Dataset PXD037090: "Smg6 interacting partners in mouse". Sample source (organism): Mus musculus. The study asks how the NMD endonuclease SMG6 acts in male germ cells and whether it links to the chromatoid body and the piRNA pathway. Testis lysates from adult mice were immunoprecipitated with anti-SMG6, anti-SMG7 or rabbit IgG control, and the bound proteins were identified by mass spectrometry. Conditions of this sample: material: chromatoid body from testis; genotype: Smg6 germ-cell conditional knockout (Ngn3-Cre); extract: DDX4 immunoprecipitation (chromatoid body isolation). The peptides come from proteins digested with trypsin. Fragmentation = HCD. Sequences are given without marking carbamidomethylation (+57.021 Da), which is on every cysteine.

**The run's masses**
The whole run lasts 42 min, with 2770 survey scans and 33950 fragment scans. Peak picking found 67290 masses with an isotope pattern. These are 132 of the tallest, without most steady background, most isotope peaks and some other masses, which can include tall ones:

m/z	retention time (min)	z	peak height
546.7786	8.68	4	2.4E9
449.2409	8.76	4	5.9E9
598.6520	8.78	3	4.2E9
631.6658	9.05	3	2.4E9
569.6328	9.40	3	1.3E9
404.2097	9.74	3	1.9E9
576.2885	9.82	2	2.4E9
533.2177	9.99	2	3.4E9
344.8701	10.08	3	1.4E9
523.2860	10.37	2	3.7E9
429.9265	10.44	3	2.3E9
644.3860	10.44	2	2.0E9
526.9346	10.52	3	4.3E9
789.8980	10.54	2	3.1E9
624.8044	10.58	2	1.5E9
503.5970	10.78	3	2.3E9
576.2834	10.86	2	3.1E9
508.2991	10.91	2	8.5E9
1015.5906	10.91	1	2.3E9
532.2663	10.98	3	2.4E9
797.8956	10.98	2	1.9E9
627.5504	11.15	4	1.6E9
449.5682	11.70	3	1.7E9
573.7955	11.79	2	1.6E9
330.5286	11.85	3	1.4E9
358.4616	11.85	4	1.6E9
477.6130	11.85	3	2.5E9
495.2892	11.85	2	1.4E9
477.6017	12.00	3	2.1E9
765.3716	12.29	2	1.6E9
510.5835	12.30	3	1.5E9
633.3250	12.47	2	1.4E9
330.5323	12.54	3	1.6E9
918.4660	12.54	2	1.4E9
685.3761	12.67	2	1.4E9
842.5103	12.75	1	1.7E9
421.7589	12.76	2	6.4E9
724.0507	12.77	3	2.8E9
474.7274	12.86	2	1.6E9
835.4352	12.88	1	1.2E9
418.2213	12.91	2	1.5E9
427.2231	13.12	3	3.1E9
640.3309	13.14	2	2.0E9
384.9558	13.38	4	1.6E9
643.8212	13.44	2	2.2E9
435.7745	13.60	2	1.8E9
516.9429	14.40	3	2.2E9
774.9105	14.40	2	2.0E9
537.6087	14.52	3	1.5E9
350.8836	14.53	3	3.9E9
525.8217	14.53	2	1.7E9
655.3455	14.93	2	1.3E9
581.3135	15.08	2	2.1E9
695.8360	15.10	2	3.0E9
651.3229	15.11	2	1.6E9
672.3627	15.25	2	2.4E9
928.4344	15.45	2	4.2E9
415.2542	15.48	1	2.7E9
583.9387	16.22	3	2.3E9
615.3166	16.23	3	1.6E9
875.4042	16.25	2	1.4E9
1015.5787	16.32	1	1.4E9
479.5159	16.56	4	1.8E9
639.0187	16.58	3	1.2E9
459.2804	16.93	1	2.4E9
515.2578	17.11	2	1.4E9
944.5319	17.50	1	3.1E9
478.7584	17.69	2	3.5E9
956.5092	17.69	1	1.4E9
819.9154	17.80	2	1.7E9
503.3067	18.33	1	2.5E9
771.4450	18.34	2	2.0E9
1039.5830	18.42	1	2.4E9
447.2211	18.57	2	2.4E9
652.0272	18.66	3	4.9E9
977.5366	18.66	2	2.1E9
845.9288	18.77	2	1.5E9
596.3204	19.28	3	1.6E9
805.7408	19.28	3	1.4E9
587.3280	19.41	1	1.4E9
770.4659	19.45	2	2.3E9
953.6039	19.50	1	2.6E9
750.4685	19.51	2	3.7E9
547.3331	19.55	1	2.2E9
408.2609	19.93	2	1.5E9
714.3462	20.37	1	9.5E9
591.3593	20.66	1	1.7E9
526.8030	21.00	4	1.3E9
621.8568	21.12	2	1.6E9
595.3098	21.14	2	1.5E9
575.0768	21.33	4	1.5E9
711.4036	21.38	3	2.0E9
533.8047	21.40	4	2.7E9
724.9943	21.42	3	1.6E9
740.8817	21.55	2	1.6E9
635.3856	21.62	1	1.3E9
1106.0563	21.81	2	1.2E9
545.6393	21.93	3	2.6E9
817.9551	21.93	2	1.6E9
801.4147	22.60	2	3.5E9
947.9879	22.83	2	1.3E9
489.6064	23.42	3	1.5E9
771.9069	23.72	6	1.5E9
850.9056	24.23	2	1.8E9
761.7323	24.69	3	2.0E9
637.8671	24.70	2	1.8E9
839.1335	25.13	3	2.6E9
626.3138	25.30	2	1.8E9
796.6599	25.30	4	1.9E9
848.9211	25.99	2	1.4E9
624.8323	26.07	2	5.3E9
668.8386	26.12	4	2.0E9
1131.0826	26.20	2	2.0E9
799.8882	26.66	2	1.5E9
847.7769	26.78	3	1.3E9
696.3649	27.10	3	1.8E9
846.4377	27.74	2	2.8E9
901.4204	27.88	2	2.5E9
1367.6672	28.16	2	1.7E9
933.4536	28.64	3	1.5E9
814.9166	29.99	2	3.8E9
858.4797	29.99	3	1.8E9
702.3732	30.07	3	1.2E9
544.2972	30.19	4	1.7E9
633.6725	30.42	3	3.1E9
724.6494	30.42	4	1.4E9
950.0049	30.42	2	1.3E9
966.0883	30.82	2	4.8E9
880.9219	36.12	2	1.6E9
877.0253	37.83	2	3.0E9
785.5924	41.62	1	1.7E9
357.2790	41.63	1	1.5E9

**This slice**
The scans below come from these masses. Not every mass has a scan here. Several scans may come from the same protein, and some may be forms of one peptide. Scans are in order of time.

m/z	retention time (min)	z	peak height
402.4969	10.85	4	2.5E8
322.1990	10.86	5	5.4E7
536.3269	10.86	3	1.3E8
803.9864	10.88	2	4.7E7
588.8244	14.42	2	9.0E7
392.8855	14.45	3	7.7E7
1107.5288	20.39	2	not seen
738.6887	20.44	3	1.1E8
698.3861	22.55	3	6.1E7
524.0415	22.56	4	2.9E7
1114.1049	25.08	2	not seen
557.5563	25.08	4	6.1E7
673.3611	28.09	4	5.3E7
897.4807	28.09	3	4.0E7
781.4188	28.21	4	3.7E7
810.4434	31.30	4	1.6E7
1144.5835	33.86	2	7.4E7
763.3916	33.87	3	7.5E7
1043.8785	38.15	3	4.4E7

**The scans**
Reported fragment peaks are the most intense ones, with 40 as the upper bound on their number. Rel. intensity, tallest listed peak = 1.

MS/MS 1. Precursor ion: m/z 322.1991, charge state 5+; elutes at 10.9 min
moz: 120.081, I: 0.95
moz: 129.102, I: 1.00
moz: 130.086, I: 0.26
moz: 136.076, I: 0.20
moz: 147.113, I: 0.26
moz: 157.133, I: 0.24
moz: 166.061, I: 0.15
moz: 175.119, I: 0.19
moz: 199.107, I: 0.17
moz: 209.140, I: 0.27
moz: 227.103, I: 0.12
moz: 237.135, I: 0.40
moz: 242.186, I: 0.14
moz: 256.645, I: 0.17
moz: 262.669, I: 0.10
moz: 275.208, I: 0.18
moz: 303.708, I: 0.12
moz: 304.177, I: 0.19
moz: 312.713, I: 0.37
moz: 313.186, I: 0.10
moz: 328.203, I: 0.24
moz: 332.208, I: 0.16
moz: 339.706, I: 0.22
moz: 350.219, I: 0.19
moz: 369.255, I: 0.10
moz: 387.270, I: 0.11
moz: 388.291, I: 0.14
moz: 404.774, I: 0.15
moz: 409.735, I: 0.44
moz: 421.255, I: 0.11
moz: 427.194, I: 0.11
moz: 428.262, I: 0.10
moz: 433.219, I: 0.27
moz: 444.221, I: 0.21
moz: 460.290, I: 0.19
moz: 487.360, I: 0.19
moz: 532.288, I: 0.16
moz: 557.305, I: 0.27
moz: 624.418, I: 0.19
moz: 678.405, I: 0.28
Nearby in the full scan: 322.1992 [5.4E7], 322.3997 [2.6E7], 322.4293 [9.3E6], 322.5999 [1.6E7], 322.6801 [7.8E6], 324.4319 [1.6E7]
Annotated peaks: 147.113 y1 +K, 275.208 y2 +K, 388.291 y3 +I, 487.360 y4 +V, 624.418 y5 +H, 312.713 y5^2, 369.255 y6^2 +I, 404.774 y7^2 +A, 242.186 b2 +LK, 557.305 b6, 129.102 y1-18, 130.086 y1-17, 460.290 y8-18^2, 350.219 int(IHV), 421.255 int(AIHV)
Call: LKGSGNLEAIHVIKK
Posterior probability: 99%

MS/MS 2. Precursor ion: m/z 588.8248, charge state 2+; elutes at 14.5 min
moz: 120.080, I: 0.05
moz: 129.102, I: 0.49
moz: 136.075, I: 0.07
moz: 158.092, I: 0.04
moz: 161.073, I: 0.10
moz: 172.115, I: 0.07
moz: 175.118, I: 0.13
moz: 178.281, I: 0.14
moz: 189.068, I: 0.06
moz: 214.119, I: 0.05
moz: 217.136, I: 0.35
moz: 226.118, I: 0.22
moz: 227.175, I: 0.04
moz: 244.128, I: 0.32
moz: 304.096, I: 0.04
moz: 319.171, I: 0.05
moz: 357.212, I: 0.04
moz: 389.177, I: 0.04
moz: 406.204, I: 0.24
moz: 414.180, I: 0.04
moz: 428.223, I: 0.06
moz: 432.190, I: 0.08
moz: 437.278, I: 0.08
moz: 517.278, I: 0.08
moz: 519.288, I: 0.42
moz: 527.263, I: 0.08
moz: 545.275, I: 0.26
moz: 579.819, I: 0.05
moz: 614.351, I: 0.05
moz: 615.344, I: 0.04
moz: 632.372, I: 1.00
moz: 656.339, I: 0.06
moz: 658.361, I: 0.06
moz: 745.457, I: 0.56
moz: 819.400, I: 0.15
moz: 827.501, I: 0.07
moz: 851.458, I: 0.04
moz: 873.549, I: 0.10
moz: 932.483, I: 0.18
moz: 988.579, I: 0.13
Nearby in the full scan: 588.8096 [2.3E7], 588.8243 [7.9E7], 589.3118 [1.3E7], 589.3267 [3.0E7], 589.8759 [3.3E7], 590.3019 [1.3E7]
Annotated peaks: 175.118 y1 +R, 319.171 y3 +SG, 406.204 y4 +S, 519.288 y5 +L, 632.372 y6 +L, 745.457 y7 +I, 873.549 y8 +K, 437.278 y8^2, 988.579 y9 +D, 189.068 b2 +GM, 304.096 b3 +D, 432.190 b4 +K, 545.275 b5 +I, 658.361 b6 +L, 158.092 y1-17, 389.177 y4-17, 615.344 y6-17, 414.180 b4-18, 527.263 b5-18, 161.073 a2, 517.278 a5, 579.819 parent-18^2, 227.175 int(IL), 244.128 int(DK), 357.212 int(DKI)
Call: GMDKILLSSGR
Posterior probability: 99%
Probable co-eluting peptide: MIIYDLHGSK [z=2] - 428.223 y4, 656.339 y6, 819.400 y7, 932.483 y8

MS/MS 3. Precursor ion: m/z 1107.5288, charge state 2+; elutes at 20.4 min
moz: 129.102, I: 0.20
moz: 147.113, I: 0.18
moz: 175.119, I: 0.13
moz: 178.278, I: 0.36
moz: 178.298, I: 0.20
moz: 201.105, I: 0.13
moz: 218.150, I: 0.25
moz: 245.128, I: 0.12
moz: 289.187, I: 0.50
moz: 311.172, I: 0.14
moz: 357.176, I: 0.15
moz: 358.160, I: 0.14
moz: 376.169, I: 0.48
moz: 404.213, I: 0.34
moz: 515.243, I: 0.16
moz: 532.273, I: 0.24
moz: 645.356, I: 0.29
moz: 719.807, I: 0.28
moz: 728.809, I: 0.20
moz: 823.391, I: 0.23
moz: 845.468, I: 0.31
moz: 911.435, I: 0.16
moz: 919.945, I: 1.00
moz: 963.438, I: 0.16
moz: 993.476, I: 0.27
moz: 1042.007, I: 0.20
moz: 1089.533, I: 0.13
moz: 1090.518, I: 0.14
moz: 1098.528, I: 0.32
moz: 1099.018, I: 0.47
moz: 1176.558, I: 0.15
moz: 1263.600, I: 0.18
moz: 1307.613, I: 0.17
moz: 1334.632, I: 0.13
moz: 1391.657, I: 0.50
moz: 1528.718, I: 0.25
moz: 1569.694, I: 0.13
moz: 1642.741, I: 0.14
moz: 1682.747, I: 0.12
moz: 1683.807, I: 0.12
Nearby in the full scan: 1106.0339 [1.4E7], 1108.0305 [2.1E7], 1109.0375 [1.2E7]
Annotated peaks: 147.113 y1 +K, 218.150 y2 +A, 289.187 y3 +A, 404.213 y4 +D, 532.273 y5 +Q, 645.356 y6 +L, 845.468 y8 +SL, 1089.533 y10 +ED, 1176.558 y11 +S, 1263.600 y12 +S, 1334.632 y13 +A, 1391.657 y14 +G, 1528.718 y15 +H, 1642.741 y16 +N, 919.945 y18^2 +PV, 993.476 y19^2 +F, 1042.007 y20^2 +P, 376.169 b3 +MPF, 823.391 b7, 728.809 b14^2, 1569.694 b15 +L, 963.438 b18^2 +LQD, 129.102 y1-18, 515.243 y5-17, 911.435 y18-17^2, 358.160 b3-18, 719.807 b14-18^2, 201.105 a2, 1098.528 parent-18^2, 1099.018 parent-17^2, 245.128 int(PF), 311.172 int(PVN), 357.176 int(LQD)
Call: MPFPVNHGASSEDSLLQDAAK
Posterior probability: 99%

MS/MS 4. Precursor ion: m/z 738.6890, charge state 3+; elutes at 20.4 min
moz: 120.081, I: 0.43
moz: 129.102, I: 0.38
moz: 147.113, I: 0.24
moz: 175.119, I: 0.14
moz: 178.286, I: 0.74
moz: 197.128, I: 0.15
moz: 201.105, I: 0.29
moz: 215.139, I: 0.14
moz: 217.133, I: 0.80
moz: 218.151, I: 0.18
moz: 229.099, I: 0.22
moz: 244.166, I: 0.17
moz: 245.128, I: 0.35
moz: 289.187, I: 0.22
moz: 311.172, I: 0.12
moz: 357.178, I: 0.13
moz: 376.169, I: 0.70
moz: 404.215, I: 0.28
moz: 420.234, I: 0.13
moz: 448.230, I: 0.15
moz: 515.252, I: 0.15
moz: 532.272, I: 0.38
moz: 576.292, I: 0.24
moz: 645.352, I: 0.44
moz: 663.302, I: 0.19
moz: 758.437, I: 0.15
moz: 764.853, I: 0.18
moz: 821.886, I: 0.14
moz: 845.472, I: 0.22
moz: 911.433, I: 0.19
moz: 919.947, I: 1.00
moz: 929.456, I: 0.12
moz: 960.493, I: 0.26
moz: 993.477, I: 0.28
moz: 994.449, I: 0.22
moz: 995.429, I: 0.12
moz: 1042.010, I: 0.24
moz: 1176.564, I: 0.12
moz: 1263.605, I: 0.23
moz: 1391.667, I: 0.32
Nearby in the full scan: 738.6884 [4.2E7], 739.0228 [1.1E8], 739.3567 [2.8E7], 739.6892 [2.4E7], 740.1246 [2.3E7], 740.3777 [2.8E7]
The same neutral mass as scan 3, at another charge and at about the same time. Shared peaks include that scan's y6, y8, y11, y12, y14, y18^2, y19^2 and y20^2.
Annotated peaks: 147.113 y1 +K, 218.151 y2 +A, 289.187 y3 +A, 404.215 y4 +D, 532.272 y5 +Q, 645.352 y6 +L, 758.437 y7 +L, 845.472 y8 +S, 960.493 y9 +D, 1176.564 y11 +SE, 1263.605 y12 +S, 1391.667 y14 +GA, 764.853 y15^2 +H, 821.886 y16^2 +N, 919.947 y18^2 +PV, 993.477 y19^2 +F, 1042.010 y20^2 +P, 229.099 b2 +MP, 376.169 b3 +F, 129.102 y1-18, 515.252 y5-17, 911.433 y18-17^2, 201.105 a2, 197.128 int(PV), 217.133 int(PF-28), 245.128 int(PF), 311.172 int(PVN), 357.178 int(LQD), 448.230 int(PVNH), 576.292 int(PVNHGA), 120.081 Imm-F
Call: MPFPVNHGASSEDSLLQDAAK
Posterior probability: 99%

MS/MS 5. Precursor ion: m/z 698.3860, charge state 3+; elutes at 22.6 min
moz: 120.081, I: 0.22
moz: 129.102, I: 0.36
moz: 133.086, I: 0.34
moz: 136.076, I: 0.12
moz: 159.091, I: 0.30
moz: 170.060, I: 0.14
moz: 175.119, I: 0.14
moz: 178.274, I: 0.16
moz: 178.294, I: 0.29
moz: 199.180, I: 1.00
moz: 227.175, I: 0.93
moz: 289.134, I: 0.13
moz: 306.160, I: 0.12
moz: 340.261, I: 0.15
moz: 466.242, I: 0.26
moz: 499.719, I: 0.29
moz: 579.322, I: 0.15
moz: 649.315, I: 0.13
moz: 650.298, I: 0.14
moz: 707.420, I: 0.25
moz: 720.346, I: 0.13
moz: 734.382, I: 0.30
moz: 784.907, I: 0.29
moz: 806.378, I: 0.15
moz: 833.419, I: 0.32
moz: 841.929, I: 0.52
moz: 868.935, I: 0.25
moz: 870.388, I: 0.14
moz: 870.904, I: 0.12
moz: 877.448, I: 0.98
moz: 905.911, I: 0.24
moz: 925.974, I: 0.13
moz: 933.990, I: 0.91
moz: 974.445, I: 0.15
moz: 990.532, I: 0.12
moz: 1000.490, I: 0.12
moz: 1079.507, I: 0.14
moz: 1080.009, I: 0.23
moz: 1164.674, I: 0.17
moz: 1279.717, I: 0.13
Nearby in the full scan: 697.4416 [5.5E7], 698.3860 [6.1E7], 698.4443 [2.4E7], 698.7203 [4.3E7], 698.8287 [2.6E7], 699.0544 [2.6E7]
Annotated peaks: 175.119 y1 +R, 466.242 y4 +FGS, 579.322 y5 +I, 707.420 y6 +K, 1164.674 y10, 734.382 y13^2 +GMD, 784.907 y14^2 +T, 841.929 y15^2 +N, 877.448 y16^2 +A, 933.990 y17^2 +I, 990.532 y18^2 +L, 227.175 b2 +IL, 340.261 b3 +I, 833.419 y15-17^2, 868.935 y16-17^2, 199.180 a2, 120.081 Imm-F
Call: ILIANTGMDTDKIKIFGSR
Posterior probability: 99%

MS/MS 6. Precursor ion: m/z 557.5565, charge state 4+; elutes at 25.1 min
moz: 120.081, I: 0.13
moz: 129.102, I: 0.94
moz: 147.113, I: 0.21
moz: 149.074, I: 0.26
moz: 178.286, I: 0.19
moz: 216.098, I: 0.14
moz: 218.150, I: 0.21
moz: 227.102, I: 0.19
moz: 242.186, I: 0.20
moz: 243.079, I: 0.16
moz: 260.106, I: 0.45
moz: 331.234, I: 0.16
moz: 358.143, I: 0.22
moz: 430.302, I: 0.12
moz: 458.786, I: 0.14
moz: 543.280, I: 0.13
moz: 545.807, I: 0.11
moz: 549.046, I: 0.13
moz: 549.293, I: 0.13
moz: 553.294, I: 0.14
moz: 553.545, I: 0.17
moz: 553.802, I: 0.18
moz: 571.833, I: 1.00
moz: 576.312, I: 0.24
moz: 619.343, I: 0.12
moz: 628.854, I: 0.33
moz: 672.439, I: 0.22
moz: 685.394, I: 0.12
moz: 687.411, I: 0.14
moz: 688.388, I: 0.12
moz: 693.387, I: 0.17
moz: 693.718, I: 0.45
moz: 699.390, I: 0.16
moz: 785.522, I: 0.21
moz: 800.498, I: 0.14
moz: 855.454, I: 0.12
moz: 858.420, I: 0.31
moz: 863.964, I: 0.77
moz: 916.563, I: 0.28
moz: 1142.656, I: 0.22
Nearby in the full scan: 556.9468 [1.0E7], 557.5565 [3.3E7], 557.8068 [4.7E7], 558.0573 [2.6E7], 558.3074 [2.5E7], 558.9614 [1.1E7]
Annotated peaks: 147.113 y1 +K, 218.150 y2 +A, 331.234 y3 +L, 430.302 y4 +V, 672.439 y6 +NK, 785.522 y7 +L, 916.563 y8 +M, 458.786 y8^2, 1142.656 y10 +PE, 571.833 y10^2, 628.854 y11^2 +N, 685.394 y12^2 +I, 863.964 y15^2 +PME, 576.312 y15^3, 699.390 y18^3 +QLK, 260.106 b2 +MQ, 858.420 b7, 543.280 b9^2 +IN, 129.102 y1-18, 855.454 y15-17^2, 243.079 b2-17, 553.294 parent-17^4, 227.102 int(PE), 242.186 int(LK), 358.143 int(PME), 553.545 parent-17^4 13C
Call: MQLKPMEINPEMLNKVLAK
Posterior probability: 99%

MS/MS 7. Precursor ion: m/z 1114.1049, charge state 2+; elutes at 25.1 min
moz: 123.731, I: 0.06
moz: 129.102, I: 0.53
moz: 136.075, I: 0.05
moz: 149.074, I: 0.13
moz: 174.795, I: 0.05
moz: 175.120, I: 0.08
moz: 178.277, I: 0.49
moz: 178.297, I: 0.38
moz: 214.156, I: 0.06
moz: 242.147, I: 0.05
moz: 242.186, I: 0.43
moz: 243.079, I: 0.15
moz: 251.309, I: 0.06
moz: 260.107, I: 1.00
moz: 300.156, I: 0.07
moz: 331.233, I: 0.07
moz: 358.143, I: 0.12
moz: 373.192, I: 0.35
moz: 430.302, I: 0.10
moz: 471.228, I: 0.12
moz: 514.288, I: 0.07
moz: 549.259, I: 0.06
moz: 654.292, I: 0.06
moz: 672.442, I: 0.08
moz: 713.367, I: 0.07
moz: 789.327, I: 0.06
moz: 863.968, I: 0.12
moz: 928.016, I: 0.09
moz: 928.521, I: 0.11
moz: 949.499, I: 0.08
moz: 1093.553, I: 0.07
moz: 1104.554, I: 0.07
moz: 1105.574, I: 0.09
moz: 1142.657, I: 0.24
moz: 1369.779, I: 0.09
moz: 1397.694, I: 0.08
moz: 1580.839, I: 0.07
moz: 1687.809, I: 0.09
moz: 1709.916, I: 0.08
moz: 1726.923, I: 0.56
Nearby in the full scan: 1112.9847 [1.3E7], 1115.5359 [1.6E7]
Same neutral mass as scan 6, at another charge and at about the same time. The peaks in common include scan 6's b2, y3, y4, y6, y10 and y15^2.
Annotated peaks: 331.233 y3 +LAK, 430.302 y4 +V, 672.442 y6 +NK, 1142.657 y10, 1369.779 y12 +IN, 1726.923 y15 +PME, 863.968 y15^2, 928.016 y16^2 +K, 260.107 b2 +MQ, 373.192 b3 +L, 129.102 y1-18, 1709.916 y15-17, 243.079 b2-17, 242.186 int(LK), 358.143 int(PME), 471.228 int(PMEI), 713.367 int(PEMLNK), 928.521 y16^2 13C
Call: MQLKPMEINPEMLNKVLAK
Posterior probability: 90%

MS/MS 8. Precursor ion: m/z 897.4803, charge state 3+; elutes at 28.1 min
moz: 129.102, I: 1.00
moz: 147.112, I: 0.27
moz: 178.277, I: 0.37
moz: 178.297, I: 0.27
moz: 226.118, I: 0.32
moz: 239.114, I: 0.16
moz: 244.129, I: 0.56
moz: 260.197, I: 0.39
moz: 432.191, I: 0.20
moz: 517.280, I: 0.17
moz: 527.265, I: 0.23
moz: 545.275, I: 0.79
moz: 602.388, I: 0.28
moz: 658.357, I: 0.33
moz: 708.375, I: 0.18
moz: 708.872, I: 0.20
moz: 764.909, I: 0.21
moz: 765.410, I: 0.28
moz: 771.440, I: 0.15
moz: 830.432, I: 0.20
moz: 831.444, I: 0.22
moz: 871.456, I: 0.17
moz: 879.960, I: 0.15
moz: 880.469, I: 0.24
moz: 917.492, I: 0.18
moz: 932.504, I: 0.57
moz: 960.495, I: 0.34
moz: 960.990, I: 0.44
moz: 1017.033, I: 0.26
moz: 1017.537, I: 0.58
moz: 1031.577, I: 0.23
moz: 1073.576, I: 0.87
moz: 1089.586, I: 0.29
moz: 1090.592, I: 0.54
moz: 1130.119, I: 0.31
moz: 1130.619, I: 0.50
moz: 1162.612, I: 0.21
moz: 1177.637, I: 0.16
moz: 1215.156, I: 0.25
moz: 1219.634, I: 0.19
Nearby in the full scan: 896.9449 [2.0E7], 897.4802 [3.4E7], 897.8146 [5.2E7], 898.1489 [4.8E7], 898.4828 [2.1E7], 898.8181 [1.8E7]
Against scan 2, this peptide measures about 1513.78 Da heavier. The peaks in common include that scan's b4, b5 and b6.
Annotated peaks: 147.112 y1 +K, 260.197 y2 +L, 602.388 y6, 831.444 y8 +ND, 932.504 y9 +T, 1031.577 y10 +V, 1162.612 y11 +M, 960.495 y19^2, 1017.033 y20^2 +L, 1073.576 y21^2 +L, 1130.119 y22^2 +I, 432.191 b4, 545.275 b5 +I, 658.357 b6 +L, 771.440 b7 +L, 708.375 b14^2, 764.909 b15^2 +L, 830.432 b16^2 +M, 879.960 b17^2 +V, 129.102 y1-18, 527.265 b5-18, 871.456 b17-17^2, 517.280 a5, 244.129 int(DK), 708.872 b14^2 13C, 765.410 b15^2 13C, 960.990 y19^2 13C, 1017.537 y20^2 13C, 1130.619 y22^2 13C
Call: GMDKILLSSGRDAALMVTNDGATILK
Posterior probability: 90%

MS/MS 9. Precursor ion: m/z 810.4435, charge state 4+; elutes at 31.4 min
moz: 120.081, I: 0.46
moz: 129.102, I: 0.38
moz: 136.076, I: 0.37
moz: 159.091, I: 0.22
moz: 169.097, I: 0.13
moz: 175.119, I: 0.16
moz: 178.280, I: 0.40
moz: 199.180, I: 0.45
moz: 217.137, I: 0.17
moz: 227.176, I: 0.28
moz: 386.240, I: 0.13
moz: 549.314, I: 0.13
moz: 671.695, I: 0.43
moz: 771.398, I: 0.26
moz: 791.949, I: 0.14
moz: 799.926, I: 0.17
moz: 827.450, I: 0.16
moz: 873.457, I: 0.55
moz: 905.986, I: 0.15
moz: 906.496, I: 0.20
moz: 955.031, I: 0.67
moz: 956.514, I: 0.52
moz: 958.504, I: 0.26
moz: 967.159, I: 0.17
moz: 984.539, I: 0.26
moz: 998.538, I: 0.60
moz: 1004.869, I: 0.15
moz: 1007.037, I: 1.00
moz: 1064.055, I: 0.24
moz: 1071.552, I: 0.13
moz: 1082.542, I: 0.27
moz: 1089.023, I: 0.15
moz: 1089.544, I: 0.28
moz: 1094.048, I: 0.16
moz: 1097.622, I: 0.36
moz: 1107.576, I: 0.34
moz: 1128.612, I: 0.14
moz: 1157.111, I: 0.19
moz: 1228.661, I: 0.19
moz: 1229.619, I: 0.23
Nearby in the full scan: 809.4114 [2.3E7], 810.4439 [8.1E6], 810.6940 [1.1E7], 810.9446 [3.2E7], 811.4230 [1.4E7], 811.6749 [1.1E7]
Annotated peaks: 386.240 y4, 771.398 y8, 998.538 y10 +NI, 905.986 y18^2, 956.514 y19^2 +T, 1071.552 y21^2 +MV, 967.159 y29^3, 1004.869 y30^3 +L, 227.176 b2 +IL, 984.539 b10, 1097.622 b11 +L, 549.314 b11^2, 1228.661 b12 +M, 129.102 y1-18, 199.180 a2
Call: ILLSSGRDAALMVTNDGATILKNIGVDNPAAK
Posterior probability: 90%

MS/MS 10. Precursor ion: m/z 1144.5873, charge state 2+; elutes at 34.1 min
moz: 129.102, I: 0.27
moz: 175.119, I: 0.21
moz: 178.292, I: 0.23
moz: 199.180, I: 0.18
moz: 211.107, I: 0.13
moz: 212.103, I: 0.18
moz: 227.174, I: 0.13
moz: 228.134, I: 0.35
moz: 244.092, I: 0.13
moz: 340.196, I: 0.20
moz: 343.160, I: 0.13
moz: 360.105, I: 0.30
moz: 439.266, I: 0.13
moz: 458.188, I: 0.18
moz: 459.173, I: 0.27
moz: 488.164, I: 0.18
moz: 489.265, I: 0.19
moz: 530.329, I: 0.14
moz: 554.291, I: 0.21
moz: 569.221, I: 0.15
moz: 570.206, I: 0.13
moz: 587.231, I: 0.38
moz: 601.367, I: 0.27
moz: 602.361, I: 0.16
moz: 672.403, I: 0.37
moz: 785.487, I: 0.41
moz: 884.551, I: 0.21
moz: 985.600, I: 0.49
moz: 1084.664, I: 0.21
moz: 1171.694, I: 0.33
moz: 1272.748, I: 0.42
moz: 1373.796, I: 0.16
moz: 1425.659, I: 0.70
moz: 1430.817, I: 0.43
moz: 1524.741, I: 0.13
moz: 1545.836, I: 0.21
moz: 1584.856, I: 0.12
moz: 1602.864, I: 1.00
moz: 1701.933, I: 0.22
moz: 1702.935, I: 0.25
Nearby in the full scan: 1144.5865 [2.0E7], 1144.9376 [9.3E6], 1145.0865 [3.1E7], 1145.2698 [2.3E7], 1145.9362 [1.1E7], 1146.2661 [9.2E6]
Annotated peaks: 175.119 y1 +R, 530.329 y4 +ELL, 601.367 y5 +A, 672.403 y6 +A, 785.487 y7 +L, 884.551 y8 +V, 985.600 y9 +T, 1084.664 y10 +V, 1171.694 y11 +S, 1272.748 y12 +T, 1373.796 y13 +T, 1430.817 y14 +G, 1545.836 y15 +D, 1602.864 y16 +G, 1701.933 y17 +V, 228.134 b2 +VQ, 343.160 b3 +D, 458.188 b4 +D, 587.231 b5 +E, 1584.856 y16-18, 211.107 b2-17, 569.221 b5-18, 570.206 b5-17, 199.180 int(LL-28), 227.174 int(LL), 244.092 int(QD), 360.105 int(DDE), 459.173 int(DDEV), 488.164 int(QDDE), 1702.935 y17 13C
Call: VQDDEVGDGTTSVTVLAAELLR
Posterior probability: 99%

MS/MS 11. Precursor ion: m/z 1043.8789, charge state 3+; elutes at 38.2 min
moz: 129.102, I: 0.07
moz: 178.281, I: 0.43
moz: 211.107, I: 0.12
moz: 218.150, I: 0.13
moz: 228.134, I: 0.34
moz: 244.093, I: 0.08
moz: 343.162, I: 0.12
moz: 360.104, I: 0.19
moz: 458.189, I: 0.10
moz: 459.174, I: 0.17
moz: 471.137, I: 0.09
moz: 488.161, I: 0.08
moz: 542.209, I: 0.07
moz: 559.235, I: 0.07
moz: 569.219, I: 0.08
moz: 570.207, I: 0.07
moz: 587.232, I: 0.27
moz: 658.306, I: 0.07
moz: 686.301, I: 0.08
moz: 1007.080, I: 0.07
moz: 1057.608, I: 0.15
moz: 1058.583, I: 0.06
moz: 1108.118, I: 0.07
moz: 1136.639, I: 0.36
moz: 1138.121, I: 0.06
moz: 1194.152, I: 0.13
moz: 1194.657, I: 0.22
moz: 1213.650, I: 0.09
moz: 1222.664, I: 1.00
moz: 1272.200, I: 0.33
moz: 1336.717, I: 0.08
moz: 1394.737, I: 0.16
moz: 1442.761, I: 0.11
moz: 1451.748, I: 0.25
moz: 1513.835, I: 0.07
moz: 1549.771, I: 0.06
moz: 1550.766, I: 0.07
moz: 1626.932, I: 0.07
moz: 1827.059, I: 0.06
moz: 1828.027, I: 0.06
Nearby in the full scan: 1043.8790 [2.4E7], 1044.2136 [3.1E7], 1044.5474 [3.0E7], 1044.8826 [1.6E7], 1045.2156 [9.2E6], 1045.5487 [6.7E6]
Compared with scan 10, the neutral mass is about 841.45 Da heavier. Shared peaks include that scan's b2, b3, b4 and b5. Shifted by that mass: that scan's y6 to 1513.835 (y14 here), y7 to 1626.932 (y15 here), y9 to 1827.059 (y17 here).
Annotated peaks: 218.150 y2 +AK, 1513.835 y14, 1626.932 y15 +L, 1827.059 y17 +TV, 1007.080 y19^2 +SV, 1057.608 y20^2 +T, 1108.118 y21^2 +T, 1136.639 y22^2 +G, 1194.152 y23^2 +D, 1222.664 y24^2 +G, 1272.200 y25^2 +V, 1336.717 y26^2 +E, 1451.748 y28^2 +DD, 228.134 b2 +VQ, 343.162 b3 +D, 458.189 b4 +D, 587.232 b5 +E, 686.301 b6 +V, 129.102 y1-18, 1213.650 y24-18^2, 1442.761 y28-18^2, 211.107 b2-17, 569.219 b5-18, 570.207 b5-17, 559.235 a5, 658.306 a6, 244.093 int(QD), 360.104 int(DDE), 459.174 int(DDEV), 488.161 int(QDDE), 1194.657 y23^2 13C
Call: VQDDEVGDGTTSVTVLAAELLREAESLIAK
Posterior probability: 90%

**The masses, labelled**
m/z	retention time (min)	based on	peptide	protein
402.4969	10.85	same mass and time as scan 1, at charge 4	LKGSGNLEAIHVIKK	Cct2
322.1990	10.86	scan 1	LKGSGNLEAIHVIKK	Cct2
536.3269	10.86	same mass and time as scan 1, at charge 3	LKGSGNLEAIHVIKK	Cct2
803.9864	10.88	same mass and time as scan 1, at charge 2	LKGSGNLEAIHVIKK	Cct2
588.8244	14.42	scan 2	GMDKILLSSGR	Cct2
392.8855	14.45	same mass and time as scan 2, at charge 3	GMDKILLSSGR	Cct2
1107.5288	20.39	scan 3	MPFPVNHGASSEDSLLQDAAK	Uchl1
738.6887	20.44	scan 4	MPFPVNHGASSEDSLLQDAAK	Uchl1
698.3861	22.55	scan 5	ILIANTGMDTDKIKIFGSR	Cct2
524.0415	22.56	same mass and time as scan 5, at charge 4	ILIANTGMDTDKIKIFGSR	Cct2
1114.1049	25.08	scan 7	MQLKPMEINPEMLNKVLAK	Uchl1
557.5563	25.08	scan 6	MQLKPMEINPEMLNKVLAK	Uchl1
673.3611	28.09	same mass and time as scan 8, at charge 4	GMDKILLSSGRDAALMVTNDGATILK	Cct2
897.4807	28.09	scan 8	GMDKILLSSGRDAALMVTNDGATILK	Cct2
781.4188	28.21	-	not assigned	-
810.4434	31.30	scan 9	ILLSSGRDAALMVTNDGATILKNIGVDNPAAK	Cct2
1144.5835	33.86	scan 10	VQDDEVGDGTTSVTVLAAELLR	Cct2
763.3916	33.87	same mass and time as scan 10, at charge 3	VQDDEVGDGTTSVTVLAAELLR	Cct2
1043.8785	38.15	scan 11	VQDDEVGDGTTSVTVLAAELLREAESLIAK	Cct2

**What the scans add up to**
- Scans 1, 2, 5, 8, 9, 10 and 11: 7 peptides of T-complex protein 1 subunit beta (Cct2, P80314). These scans cover residues 47-82, 90-119, 190-204 and 237-255 of its 535 residues.
- Scans 3, 4, 6 and 7: 2 peptides of Ubiquitin carboxyl-terminal hydrolase isozyme L1 (Uchl1, Q9R0P9). These scans cover residues 1-19 and 179-199 of its 223 residues.